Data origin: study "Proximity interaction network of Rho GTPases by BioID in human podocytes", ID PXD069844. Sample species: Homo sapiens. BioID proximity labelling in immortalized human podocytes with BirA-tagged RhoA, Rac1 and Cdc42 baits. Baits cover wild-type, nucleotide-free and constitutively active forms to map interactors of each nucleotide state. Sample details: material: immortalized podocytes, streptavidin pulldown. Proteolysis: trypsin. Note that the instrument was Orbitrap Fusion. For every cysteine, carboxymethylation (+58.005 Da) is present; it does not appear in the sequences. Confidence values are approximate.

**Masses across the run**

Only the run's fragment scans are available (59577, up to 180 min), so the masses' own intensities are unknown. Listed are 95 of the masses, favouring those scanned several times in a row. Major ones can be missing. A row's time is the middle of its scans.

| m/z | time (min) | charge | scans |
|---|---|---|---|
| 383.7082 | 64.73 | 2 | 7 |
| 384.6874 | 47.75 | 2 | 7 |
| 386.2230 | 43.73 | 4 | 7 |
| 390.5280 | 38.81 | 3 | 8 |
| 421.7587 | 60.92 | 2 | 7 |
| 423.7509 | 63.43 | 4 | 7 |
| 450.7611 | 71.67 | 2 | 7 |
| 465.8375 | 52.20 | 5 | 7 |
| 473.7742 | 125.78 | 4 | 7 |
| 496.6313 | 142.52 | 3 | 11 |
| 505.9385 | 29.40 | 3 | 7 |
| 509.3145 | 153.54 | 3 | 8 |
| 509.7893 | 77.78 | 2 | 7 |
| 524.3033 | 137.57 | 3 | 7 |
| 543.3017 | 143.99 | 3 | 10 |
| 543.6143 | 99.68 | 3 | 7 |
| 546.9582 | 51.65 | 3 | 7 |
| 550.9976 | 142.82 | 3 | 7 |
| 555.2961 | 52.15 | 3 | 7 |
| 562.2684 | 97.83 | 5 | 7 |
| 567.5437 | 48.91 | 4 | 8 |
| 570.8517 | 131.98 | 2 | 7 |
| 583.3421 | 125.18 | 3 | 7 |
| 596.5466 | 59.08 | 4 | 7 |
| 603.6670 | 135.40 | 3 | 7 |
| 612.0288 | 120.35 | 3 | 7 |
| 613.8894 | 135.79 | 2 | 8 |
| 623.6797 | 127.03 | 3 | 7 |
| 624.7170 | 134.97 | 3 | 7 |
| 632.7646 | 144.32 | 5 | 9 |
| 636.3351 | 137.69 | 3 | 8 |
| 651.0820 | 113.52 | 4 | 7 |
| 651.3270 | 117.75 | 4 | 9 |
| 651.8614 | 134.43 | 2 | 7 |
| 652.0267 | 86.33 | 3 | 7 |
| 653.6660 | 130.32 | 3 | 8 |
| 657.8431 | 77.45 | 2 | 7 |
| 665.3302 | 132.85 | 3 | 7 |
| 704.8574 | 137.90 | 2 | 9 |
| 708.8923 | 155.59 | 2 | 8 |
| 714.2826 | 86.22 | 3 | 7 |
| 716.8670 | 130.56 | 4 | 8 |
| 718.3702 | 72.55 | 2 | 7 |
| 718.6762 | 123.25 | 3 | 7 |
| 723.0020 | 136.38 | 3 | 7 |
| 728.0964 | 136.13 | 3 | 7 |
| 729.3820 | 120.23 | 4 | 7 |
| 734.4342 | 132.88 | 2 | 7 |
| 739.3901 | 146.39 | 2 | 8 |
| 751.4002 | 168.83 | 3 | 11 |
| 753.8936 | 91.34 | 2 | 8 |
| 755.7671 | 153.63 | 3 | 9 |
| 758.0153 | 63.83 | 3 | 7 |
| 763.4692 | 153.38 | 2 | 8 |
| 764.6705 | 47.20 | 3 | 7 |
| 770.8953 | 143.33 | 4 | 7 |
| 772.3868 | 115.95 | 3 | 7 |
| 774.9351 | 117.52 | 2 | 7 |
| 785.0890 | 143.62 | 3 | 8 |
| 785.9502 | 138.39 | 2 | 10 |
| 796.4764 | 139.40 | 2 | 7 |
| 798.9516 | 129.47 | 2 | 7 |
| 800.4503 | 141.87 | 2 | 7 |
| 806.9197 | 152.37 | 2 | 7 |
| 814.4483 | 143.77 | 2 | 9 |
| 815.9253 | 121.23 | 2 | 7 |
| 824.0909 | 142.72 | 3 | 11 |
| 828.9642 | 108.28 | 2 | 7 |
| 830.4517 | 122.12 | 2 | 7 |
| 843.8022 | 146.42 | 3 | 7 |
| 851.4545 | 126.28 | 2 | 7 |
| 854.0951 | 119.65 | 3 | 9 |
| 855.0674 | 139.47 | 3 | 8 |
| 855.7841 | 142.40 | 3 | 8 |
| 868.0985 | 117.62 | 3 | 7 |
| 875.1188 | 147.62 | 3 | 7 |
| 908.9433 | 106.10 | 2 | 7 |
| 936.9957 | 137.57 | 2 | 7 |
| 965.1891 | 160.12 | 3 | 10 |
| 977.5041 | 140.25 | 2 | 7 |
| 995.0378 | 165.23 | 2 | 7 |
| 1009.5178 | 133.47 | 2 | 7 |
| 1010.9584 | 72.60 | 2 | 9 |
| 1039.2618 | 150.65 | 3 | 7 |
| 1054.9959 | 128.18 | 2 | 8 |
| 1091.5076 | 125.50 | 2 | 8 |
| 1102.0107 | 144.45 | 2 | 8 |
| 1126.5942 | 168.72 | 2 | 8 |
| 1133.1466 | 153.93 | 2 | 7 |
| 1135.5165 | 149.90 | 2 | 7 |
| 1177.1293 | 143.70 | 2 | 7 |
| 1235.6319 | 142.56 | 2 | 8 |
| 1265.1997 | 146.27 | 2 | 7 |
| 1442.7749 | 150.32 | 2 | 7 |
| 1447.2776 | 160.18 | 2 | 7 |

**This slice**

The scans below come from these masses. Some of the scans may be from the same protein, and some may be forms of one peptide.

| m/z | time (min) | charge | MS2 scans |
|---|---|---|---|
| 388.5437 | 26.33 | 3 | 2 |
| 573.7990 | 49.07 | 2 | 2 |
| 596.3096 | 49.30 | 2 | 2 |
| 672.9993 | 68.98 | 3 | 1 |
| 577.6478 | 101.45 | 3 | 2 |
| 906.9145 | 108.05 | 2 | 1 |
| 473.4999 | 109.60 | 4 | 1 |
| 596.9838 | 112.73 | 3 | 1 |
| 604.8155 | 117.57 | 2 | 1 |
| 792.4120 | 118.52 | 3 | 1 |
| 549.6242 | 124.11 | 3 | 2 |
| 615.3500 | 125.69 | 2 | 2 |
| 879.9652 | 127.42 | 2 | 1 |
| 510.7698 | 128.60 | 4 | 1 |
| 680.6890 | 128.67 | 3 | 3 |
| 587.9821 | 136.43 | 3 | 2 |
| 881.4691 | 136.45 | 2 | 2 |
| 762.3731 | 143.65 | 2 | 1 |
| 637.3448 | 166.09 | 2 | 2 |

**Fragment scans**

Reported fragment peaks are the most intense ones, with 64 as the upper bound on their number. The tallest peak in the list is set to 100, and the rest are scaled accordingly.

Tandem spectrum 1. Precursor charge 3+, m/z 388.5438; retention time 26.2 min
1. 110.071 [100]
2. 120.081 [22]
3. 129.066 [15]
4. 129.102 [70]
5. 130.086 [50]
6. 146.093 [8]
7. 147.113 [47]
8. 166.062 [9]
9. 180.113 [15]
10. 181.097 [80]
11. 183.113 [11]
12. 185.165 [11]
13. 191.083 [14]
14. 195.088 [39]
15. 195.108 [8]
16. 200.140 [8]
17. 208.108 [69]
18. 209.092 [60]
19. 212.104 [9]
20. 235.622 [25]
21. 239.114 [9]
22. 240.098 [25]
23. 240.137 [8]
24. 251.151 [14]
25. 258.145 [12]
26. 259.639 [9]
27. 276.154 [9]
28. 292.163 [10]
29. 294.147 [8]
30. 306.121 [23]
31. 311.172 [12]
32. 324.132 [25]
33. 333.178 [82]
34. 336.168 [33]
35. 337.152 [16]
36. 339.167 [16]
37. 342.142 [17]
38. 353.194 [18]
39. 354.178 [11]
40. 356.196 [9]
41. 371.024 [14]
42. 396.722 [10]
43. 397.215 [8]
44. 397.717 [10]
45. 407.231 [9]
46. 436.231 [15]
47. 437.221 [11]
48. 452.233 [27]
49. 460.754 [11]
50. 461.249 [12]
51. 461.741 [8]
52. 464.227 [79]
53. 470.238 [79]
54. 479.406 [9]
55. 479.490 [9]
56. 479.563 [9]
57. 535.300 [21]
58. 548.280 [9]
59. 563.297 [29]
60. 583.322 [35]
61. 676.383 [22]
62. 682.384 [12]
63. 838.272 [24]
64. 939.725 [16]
Peak identities:
ion	m/z
imm(H)	110.07
y1-H2O	129.10
y1-NH3	130.09
y1	147.11
HG internal	195.09
b2-H2O	208.11
b2-NH3	209.09
y4^2	235.62
IH internal	251.15
y2-H2O	258.15
y2	276.15
y5^2	292.16
HGE-H2O internal	306.12
HGE internal	324.13
y3	333.18
b3-H2O	336.17
b3-NH3	337.15
b3	354.18
y7-H2O^2	396.72
y7-NH3^2	397.22
b8-NH3^2	436.23
y4-H2O	452.23
y8-H2O^2	460.75
y8-NH3^2	461.25
b4-H2O	464.23
y4	470.24
b5-H2O	563.30
y5	583.32
b6-H2O	676.38
y6	682.38
Rank 1: QPQQVIHGEK
Match probability: 99%
Runners-up: -

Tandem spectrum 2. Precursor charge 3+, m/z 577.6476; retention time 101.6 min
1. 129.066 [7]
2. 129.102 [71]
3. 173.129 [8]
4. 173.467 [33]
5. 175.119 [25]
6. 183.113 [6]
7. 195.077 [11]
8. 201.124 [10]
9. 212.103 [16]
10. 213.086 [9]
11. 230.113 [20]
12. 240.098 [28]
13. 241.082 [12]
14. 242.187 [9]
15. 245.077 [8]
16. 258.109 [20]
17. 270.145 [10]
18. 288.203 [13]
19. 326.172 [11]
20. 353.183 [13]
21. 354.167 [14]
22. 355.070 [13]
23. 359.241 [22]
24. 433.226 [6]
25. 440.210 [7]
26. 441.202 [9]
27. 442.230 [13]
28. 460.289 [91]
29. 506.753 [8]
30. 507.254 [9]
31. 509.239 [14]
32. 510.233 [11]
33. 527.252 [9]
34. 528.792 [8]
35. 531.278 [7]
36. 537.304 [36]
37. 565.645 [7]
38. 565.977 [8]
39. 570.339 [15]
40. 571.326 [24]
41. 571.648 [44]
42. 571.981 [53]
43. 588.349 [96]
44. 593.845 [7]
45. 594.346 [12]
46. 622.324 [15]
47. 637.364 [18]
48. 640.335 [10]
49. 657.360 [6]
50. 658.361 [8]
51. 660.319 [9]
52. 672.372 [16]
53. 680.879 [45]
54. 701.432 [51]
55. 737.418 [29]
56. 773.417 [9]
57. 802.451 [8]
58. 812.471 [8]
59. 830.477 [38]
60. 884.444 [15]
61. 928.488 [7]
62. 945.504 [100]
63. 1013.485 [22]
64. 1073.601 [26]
Peak identities:
ion	m/z
IS-CO internal	173.13
y1	175.12
IS-H2O internal	183.11
IS internal	201.12
a2	230.11
b2-H2O	240.10
b2-NH3	241.08
LK internal	242.19
DE internal	245.08
b2	258.11
y2	288.20
b3-H2O	353.18
b3-NH3	354.17
y3	359.24
b4-NH3	441.20
b8-H2O^2	442.23
y4	460.29
b9-H2O^2	506.75
b9-H2O^2 13C	507.25
b5-H2O	527.25
y9-NH3^2	528.79
y9^2	537.30
y5-H2O	570.34
y5-NH3	571.33
p-H2O^3	571.65
p-H2O^3 13C	571.98
y5	588.35
y10^2	593.85
y11^2	637.36
b6-H2O	640.34
y12^2	680.88
y6	701.43
y13^2	737.42
y7-H2O	812.47
y7	830.48
b8-NH3	884.44
y8	945.50
b9-NH3	1013.49
y9	1073.60
Rank 1: QEISSLKDELQTALR
Match probability: 99%
Runners-up: -

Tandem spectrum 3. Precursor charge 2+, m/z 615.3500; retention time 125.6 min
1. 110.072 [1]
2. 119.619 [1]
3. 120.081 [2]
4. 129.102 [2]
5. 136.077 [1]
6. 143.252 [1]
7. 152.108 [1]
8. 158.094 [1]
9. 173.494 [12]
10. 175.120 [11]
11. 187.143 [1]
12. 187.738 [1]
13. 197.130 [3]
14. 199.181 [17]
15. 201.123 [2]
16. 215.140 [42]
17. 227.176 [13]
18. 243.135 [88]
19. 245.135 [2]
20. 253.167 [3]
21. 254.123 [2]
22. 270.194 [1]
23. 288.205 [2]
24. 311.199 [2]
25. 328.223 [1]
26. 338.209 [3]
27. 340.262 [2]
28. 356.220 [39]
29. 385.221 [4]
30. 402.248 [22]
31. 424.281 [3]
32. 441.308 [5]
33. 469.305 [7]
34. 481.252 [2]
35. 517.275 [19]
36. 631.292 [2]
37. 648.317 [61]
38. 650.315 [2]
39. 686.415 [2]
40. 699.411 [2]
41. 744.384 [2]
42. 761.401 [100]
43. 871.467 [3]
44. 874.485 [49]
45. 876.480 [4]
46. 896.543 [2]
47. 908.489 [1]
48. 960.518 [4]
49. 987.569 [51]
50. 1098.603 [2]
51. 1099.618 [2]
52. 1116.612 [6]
Peak identities:
ion	m/z
y1-NH3	158.09
y1	175.12
LL-CO internal	199.18
a2	215.14
LL internal	227.18
b2	243.14
LM internal	245.14
y2-H2O	270.19
y2	288.21
a3	328.22
b3-H2O	338.21
LLL internal	340.26
b3	356.22
y3-NH3	385.22
y3	402.25
a4	441.31
b4	469.31
y4	517.28
y5-NH3	631.29
y5	648.32
y6	761.40
y7	874.49
y8	987.57
y9-H2O	1098.60
y9	1116.61
Rank 1: LELLLMDNLR
Match probability: 99%
Runners-up: -

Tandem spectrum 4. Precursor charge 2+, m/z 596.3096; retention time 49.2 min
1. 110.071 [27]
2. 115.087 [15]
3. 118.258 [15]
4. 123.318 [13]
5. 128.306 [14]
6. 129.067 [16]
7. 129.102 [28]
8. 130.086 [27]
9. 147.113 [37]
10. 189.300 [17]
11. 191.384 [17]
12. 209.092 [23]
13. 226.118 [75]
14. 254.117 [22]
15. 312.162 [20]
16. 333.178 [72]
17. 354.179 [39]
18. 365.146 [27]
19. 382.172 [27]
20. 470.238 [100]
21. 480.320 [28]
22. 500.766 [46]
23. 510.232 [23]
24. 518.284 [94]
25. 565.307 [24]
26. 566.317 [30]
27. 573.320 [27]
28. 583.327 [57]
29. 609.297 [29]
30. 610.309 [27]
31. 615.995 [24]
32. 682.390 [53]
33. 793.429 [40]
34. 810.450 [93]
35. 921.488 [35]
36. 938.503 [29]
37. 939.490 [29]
Compared with scan 1, this peptide measures about 28.00 Da heavier. Shared peaks include that scan's y1, y3, y4, y5 and y6. Moved by the same mass: scan 1's b3 to 382.17.
Peak identities:
ion	m/z
imm(H)	110.07
a1	129.07
y1-H2O	129.10
y1-NH3	130.09
y1	147.11
a2	226.12
b2	254.12
y3	333.18
a3	354.18
b3-NH3	365.15
b3	382.17
y4	470.24
b4	510.23
y9^2	518.28
y5-H2O	565.31
y5	583.33
b5	609.30
y6	682.39
y7-NH3	793.43
y7	810.45
y8-NH3	921.49
y8	938.50
Rank 1: (+27.99)-QPQQVIHGEK
Match probability: 90%
Runners-up: -

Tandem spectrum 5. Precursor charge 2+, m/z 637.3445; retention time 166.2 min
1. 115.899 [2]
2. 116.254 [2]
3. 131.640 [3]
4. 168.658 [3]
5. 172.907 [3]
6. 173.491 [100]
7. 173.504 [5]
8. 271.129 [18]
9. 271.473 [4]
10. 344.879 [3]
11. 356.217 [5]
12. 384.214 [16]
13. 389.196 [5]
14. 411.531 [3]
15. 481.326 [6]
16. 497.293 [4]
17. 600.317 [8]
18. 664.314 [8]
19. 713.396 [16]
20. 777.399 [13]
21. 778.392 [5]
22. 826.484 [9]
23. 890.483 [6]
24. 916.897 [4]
Peak identities:
ion	m/z
b2	271.13
a3	356.22
b3	384.21
y6^2	389.20
b4	497.29
y5	664.31
y6-CH4SO	713.40
y6	777.40
y7-CH4SO	826.48
y7	890.48
Rank 1: (+27.99)-LELLLM(+15.99)DNLR
Match probability: 40%
Runners-up: -

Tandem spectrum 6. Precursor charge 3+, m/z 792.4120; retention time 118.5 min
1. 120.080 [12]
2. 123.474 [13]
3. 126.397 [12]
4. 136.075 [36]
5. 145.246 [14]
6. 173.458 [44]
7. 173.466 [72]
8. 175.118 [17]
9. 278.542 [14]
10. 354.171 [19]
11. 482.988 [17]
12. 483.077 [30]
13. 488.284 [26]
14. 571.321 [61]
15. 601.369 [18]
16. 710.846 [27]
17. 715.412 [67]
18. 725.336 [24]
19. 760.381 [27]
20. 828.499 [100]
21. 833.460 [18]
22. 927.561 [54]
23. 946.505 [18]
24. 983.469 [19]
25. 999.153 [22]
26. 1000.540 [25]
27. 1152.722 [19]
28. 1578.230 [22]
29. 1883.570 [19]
Peak identities:
ion	m/z
y1	175.12
b3	354.17
y4	488.28
y5	601.37
y6	715.41
y7	828.50
y8	927.56
Rank 1: (-17.03)-QLEETQHDKDQLVLNIEALR
Match probability: 90%
Runners-up: -

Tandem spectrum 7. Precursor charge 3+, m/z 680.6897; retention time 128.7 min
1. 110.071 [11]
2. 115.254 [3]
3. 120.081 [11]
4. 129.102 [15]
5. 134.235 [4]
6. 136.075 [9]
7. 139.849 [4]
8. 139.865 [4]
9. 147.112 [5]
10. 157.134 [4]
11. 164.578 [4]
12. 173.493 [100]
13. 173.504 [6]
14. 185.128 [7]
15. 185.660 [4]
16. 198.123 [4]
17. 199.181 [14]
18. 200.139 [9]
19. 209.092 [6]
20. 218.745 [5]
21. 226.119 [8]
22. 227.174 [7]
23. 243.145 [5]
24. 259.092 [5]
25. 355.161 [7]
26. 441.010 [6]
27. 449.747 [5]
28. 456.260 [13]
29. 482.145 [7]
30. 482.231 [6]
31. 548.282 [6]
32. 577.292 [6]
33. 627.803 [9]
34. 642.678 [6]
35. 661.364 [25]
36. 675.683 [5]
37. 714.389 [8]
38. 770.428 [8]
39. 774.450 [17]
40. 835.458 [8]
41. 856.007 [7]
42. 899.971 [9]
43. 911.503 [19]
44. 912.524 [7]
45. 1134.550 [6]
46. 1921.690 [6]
Peak identities:
ion	m/z
imm(H)	110.07
b2-NH3	226.12
b2	243.15
b3-NH3	355.16
y8^2	456.26
y5	548.28
y17^3	642.68
y6	661.36
y14^2	770.43
y7	774.45
y8	911.50
Rank 1: NKEELACALVHILQSTGR
Match probability: 90%
Runners-up: -

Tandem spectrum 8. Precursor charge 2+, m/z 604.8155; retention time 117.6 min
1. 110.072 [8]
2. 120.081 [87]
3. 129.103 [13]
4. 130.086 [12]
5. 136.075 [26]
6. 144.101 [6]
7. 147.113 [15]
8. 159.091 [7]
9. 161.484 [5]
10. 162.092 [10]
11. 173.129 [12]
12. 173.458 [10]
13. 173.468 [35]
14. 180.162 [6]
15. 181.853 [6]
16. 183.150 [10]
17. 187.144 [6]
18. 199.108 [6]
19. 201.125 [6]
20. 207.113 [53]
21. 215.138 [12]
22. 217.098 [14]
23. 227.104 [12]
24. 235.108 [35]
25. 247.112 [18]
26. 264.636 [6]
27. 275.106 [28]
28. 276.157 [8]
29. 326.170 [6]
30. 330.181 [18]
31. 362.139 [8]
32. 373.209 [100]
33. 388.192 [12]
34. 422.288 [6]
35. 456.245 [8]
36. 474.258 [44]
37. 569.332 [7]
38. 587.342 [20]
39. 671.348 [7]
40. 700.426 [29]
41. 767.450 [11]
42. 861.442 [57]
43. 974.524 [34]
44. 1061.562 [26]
Peak identities:
ion	m/z
imm(F)	120.08
y1-H2O	129.10
y1-NH3	130.09
y1	147.11
SL-CO internal	173.13
LT-CO internal	187.14
TP internal	199.11
SL internal	201.13
a2	207.11
LT internal	215.14
b2-H2O	217.10
PE internal	227.10
b2	235.11
LC-CO internal	247.11
LC internal	275.11
y2	276.16
b3-H2O	330.18
SLC internal	362.14
y3	373.21
LCI internal	388.19
y4-H2O	456.25
y4	474.26
y5-H2O	569.33
y5	587.34
y6	700.43
y7	861.44
y8	974.52
y9	1061.56
Rank 1: FSLCILTPEK
Match probability: 99%
Runners-up: -

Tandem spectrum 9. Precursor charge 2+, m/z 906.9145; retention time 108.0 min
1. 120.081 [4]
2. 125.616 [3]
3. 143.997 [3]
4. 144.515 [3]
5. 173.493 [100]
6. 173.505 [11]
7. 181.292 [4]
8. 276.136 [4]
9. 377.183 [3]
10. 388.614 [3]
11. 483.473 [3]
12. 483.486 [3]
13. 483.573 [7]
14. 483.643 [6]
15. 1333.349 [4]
Peak identities:
ion	m/z
imm(F)	120.08
b2	276.14
b3	377.18
Rank 1: FQTFVQDAESNPLCR
Match probability: 60%
Runners-up: -

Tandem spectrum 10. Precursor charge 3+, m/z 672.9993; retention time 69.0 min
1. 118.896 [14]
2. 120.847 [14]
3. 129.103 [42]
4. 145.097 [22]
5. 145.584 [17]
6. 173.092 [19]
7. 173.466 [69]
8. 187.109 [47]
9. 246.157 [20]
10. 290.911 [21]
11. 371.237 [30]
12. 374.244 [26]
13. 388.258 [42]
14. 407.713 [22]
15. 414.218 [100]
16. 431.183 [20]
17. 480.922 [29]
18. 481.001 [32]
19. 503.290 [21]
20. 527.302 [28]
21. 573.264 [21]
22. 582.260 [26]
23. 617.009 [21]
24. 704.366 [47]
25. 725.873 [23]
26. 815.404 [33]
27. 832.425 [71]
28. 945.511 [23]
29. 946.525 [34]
Peak identities:
ion	m/z
y1-H2O	129.10
a2	145.10
b2	173.09
y3	374.24
y7-H2O^2	407.71
y4	503.29
y6	704.37
y7	832.43
y8	945.51
Rank 1: TASQGPQTDSVIQNSENIK
Match probability: 90%
Runners-up: -

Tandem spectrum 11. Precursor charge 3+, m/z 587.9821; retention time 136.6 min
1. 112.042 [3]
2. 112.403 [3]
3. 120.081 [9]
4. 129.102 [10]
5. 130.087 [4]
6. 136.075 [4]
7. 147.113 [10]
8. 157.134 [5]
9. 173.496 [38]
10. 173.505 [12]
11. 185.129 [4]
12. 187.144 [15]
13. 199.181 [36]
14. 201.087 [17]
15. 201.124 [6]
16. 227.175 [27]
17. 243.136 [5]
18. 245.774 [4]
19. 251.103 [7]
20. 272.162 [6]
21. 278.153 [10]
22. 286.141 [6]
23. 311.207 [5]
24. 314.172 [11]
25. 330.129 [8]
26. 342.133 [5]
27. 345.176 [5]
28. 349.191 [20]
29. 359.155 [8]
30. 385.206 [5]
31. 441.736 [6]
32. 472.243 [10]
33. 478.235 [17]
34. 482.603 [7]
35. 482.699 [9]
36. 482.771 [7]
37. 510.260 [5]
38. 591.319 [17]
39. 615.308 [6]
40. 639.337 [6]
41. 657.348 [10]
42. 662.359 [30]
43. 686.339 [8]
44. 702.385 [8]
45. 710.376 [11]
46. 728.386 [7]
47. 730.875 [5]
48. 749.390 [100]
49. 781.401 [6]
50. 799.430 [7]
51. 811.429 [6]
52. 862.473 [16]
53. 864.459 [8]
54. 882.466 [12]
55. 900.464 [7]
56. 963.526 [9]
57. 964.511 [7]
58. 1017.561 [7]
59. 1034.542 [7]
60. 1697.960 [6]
Peak identities:
ion	m/z
y1-H2O	129.10
y1-NH3	130.09
y1	147.11
LA-CO internal	157.13
LA internal	185.13
a2	199.18
AE internal	201.09
IS internal	201.12
b2	227.18
IE internal	243.14
ISA internal	272.16
y2	278.15
LAE internal	314.17
AEE internal	330.13
TAAT internal	345.18
y3	349.19
y4	478.24
y5	591.32
b6-H2O	639.34
b6	657.35
y6	662.36
b7-H2O	710.38
b7	728.39
y7	749.39
b8-H2O	781.40
b8	799.43
y8	862.47
b9-H2O	882.47
b9	900.46
y9	963.53
y10	1034.54
Rank 1: LLAEETAATISAIEAMK
Match probability: 99%
Runners-up: -

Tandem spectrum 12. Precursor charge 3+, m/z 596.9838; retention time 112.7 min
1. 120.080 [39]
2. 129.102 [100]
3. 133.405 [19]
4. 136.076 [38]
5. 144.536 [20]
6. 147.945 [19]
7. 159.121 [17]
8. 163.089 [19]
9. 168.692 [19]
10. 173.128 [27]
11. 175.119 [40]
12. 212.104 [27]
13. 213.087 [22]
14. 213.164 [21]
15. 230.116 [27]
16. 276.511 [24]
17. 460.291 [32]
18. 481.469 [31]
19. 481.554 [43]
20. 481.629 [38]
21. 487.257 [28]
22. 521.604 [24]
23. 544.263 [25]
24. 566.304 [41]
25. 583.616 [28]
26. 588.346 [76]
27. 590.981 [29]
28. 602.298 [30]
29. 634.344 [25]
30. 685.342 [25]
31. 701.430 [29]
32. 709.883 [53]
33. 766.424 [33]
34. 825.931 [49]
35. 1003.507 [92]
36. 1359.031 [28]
Peak identities: no assignments
Rank 1: no confident match

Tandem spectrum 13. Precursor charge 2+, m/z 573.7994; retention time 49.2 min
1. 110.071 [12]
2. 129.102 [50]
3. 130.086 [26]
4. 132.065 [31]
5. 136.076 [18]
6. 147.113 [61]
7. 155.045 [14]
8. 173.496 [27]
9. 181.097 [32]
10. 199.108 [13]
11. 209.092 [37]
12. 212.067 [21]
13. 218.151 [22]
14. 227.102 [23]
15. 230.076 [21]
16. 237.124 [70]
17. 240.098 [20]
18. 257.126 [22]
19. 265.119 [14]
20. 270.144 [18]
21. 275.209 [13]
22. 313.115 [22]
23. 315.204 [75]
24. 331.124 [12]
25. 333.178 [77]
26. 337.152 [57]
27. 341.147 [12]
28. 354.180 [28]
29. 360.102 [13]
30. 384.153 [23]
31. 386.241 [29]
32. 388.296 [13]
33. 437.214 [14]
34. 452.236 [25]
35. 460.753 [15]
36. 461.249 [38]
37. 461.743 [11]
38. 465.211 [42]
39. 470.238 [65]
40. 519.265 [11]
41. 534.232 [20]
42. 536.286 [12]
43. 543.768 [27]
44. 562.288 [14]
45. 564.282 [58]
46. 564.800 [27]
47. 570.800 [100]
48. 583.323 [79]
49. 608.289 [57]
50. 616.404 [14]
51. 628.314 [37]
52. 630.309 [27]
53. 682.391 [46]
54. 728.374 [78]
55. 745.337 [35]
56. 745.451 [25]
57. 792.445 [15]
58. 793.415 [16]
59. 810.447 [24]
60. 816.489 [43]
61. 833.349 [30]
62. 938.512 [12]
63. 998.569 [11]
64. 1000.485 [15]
Relative to scan 1, the neutral mass is about 17.03 Da lighter. Shared peaks include scan 1's y1, y3, y4, y5 and y6. Shifted by that mass: that scan's b3 to 337.15.
Peak identities:
ion	m/z
imm(H)	110.07
y1-H2O	129.10
y1-NH3	130.09
y1	147.11
a2	181.10
b2	209.09
y3	333.18
b3	337.15
PQQ internal	354.18
a4	437.21
y8-H2O^2	460.75
y8-NH3^2	461.25
b4	465.21
y4	470.24
a5	536.29
b5	564.28
p-H2O^2	564.80
y5	583.32
y6	682.39
y7-H2O	792.45
y7-NH3	793.42
y7	810.45
y8	938.51
b9	1000.49
Rank 1: (-17.03)-QPQQVIHGEK
Match probability: 99%
Runners-up: -

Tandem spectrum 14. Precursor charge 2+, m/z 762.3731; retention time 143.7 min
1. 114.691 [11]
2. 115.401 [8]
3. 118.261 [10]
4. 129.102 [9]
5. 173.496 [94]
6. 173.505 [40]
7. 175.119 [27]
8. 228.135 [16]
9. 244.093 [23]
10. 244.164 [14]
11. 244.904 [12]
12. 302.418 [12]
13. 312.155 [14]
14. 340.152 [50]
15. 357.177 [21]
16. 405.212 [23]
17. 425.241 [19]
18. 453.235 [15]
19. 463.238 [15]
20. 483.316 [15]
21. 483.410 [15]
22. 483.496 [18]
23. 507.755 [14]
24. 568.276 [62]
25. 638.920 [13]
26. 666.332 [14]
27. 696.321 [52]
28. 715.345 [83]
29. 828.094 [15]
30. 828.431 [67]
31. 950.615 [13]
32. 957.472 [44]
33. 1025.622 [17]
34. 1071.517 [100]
Peak identities:
ion	m/z
y1	175.12
IN internal	228.14
NE internal	244.09
a3	312.16
b3	340.15
INE internal	357.18
y3	405.21
a4	425.24
b4	453.24
y4	568.28
b6	696.32
y5	715.35
y6	828.43
y7	957.47
y8	1071.52
Rank 1: (-17.03)-QEVINELFYTER
Match probability: 99%
Runners-up: -

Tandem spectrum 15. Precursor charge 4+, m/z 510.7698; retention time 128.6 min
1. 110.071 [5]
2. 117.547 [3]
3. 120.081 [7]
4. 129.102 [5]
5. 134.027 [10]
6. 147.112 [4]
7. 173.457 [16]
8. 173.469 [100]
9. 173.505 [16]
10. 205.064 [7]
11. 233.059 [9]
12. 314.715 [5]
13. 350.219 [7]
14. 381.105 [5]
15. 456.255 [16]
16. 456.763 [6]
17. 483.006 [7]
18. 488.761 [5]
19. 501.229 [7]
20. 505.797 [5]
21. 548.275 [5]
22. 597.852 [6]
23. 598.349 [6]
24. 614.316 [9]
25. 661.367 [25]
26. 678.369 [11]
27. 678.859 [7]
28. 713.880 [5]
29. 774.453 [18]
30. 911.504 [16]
Same neutral mass as scan 7, in a different charge state and at about the same time. The peaks in common include that scan's y5, y6, y7, y8 and y8^2.
Peak identities:
ion	m/z
imm(H)	110.07
LVH internal	350.22
y8^2	456.26
b4	501.23
y9^2	505.80
y5	548.28
y11^2	597.85
y11^2 13C	598.35
b5	614.32
y6	661.37
y12^2	678.37
y13^2	713.88
y7	774.45
y8	911.50
Rank 1: NKEELACALVHILQSTGR
Match probability: 99%
Runners-up: -

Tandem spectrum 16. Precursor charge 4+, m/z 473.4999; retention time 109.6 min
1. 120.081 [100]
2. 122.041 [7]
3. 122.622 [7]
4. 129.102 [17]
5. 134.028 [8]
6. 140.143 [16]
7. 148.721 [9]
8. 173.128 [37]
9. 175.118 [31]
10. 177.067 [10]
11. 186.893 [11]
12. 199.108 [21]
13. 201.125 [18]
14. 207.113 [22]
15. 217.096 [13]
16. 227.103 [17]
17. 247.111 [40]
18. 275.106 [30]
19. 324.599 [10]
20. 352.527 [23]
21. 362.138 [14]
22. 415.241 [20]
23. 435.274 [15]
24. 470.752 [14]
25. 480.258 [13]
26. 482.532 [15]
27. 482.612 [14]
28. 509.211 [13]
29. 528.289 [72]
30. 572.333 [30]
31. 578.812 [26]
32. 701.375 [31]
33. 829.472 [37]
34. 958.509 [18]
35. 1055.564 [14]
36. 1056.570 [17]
Relative to scan 8, this peptide measures about 682.35 Da heavier. Shifted by that mass: that scan's y1 to 829.47 (y6 here), y2 to 958.51 (y7 here), y3 to 1055.56 (y8 here).
Peak identities:
ion	m/z
imm(F)	120.08
SL-CO internal	173.13
y1	175.12
TP internal	199.11
SL internal	201.13
a2	207.11
b2-H2O	217.10
PE internal	227.10
LC-CO internal	247.11
LC internal	275.11
y8^3	352.53
SLC internal	362.14
y6^2	415.24
y3	435.27
y7-H2O^2	470.75
b4	509.21
y8^2	528.29
y4	572.33
y9^2	578.81
y5	701.38
y6	829.47
y7	958.51
y8	1055.56
y8 13C	1056.57
Rank 1: FSLCILTPEKEHFIR
Match probability: 99%
Runners-up: -

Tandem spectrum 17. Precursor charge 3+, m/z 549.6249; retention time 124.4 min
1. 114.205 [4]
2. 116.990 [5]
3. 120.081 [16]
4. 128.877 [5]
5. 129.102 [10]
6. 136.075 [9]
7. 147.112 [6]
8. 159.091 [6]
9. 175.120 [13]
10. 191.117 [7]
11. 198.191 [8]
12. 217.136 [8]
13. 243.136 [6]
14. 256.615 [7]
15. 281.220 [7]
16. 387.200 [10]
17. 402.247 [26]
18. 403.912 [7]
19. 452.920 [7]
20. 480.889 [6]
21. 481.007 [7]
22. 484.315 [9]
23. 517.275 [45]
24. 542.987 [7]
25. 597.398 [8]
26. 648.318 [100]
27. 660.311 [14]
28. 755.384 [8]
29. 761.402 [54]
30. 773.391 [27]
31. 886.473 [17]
Relative to scan 3, the neutral mass is about 417.17 Da heavier. Recurring here: that scan's y1, y3, y4, y5 and y6. Shifted by that mass: that scan's b2 to 660.31 (b5 here), b3 to 773.39 (b6 here), b4 to 886.47 (b7 here).
Peak identities:
ion	m/z
y1	175.12
LE internal	243.14
b6^2	387.20
y3	402.25
KLEL internal	484.32
y4	517.28
y5	648.32
b5	660.31
b6-H2O	755.38
y6	761.40
b6	773.39
b7	886.47
Rank 1: CQKLELLLMDNLR
Match probability: 99%
Runners-up: -

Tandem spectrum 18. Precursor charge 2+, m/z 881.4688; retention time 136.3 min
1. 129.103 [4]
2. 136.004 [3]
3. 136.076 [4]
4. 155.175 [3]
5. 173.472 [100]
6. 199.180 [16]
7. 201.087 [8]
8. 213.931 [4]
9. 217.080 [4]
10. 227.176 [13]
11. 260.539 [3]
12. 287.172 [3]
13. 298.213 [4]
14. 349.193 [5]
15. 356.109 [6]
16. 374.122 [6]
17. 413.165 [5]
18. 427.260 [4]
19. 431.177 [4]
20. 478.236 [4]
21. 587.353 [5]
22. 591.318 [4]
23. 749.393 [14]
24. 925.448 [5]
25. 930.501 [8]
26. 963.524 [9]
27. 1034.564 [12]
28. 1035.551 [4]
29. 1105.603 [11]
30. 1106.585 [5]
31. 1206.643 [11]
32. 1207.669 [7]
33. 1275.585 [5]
Same neutral mass as scan 11, in a different charge state and at about the same time. Recurring here: scan 11's b2, y3, y4, y5, y7, y9 and y10.
Peak identities:
ion	m/z
y1-H2O	129.10
a2	199.18
b2	227.18
b3	298.21
y3	349.19
b4	427.26
AEET internal	431.18
y4	478.24
y5	591.32
y7	749.39
y9	963.52
y10	1034.56
y11	1105.60
y12	1206.64
Rank 1: LLAEETAATISAIEAMK
Match probability: 99%
Runners-up: -

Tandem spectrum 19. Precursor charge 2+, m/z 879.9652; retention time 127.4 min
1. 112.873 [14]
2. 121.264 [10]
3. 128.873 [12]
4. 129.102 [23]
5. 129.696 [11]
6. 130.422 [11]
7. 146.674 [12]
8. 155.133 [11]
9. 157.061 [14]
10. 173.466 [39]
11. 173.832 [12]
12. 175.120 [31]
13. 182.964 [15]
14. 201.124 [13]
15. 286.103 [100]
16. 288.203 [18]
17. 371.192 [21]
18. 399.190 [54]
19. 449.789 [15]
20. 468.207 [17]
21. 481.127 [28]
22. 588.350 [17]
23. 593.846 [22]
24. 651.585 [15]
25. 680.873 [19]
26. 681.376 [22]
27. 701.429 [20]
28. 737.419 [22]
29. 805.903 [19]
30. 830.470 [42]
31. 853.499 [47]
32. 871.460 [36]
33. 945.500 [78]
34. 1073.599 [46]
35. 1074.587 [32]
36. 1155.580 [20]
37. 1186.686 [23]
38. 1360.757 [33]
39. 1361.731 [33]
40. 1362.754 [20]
Relative to scan 2, this peptide measures about 27.99 Da heavier. Shared peaks include that scan's y5, y6, y7, y8, y9, y10^2, y12^2 and y13^2. Shifted by that mass: scan 2's b2 to 286.10.
Peak identities:
ion	m/z
b1	157.06
y1	175.12
IS internal	201.12
b2	286.10
y2	288.20
a3	371.19
b3	399.19
b4-H2O	468.21
y5	588.35
y10^2	593.85
y12^2	680.87
y12^2 13C	681.38
y6	701.43
y13^2	737.42
y7	830.47
p-NH3^2	871.46
y8	945.50
y9	1073.60
y10	1186.69
y12	1360.76
Rank 1: (+27.99)-QEISSLKDELQTALR
Match probability: 90%
Runners-up: -

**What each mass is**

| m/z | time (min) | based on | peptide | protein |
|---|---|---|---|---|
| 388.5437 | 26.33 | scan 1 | QPQQVIHGEK | ITGA3 |
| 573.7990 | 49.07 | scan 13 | (-17.03)-QPQQVIHGEK | ITGA3 |
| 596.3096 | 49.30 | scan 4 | (+27.99)-QPQQVIHGEK | ITGA3 |
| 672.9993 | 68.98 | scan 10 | TASQGPQTDSVIQNSENIK | ARHGEF12 |
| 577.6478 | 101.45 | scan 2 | QEISSLKDELQTALR | MPRIP |
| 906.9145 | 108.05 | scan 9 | FQTFVQDAESNPLCR (uncertain) | ARHGEF12, if the peptide is right |
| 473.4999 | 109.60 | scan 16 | FSLCILTPEKEHFIR | MPRIP |
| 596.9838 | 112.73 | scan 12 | unknown | - |
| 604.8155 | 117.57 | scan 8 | FSLCILTPEK | MPRIP |
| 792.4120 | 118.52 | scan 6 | (-17.03)-QLEETQHDKDQLVLNIEALR | PPFIA1 |
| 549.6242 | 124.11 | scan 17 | CQKLELLLMDNLR | ITGA3 |
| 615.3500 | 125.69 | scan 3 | LELLLMDNLR | ITGA3 |
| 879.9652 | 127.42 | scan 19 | (+27.99)-QEISSLKDELQTALR | MPRIP |
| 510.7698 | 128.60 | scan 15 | NKEELACALVHILQSTGR | RASAL2 |
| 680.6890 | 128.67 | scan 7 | NKEELACALVHILQSTGR | RASAL2 |
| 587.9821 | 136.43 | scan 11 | LLAEETAATISAIEAMK | MPRIP |
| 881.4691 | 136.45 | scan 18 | LLAEETAATISAIEAMK | MPRIP |
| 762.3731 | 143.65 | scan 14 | (-17.03)-QEVINELFYTER | ARHGEF12 |
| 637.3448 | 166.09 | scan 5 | (+27.99)-LELLLM(+15.99)DNLR (only a guess) | ITGA3, if the peptide is right |

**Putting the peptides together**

- Scans 1, 3, 4, 13 and 17: 3 peptides of Integrin alpha-3 (ITGA3, P26006). These scans cover residues 412-421 and 550-562 of its 1051 residues. Scan 5 may belong here too.
- Scans 2, 8, 11, 16, 18 and 19: 4 peptides of Myosin phosphatase Rho-interacting protein (MPRIP, Q6WCQ1). These scans cover residues 117-131, 760-776 and 918-932 of its 1025 residues.
- Scans 10 and 14: 2 peptides of Rho guanine nucleotide exchange factor 12 (ARHGEF12, Q9NZN5). These scans cover residues 789-800 and 1286-1304 of its 1544 residues. Scan 9 may belong here too.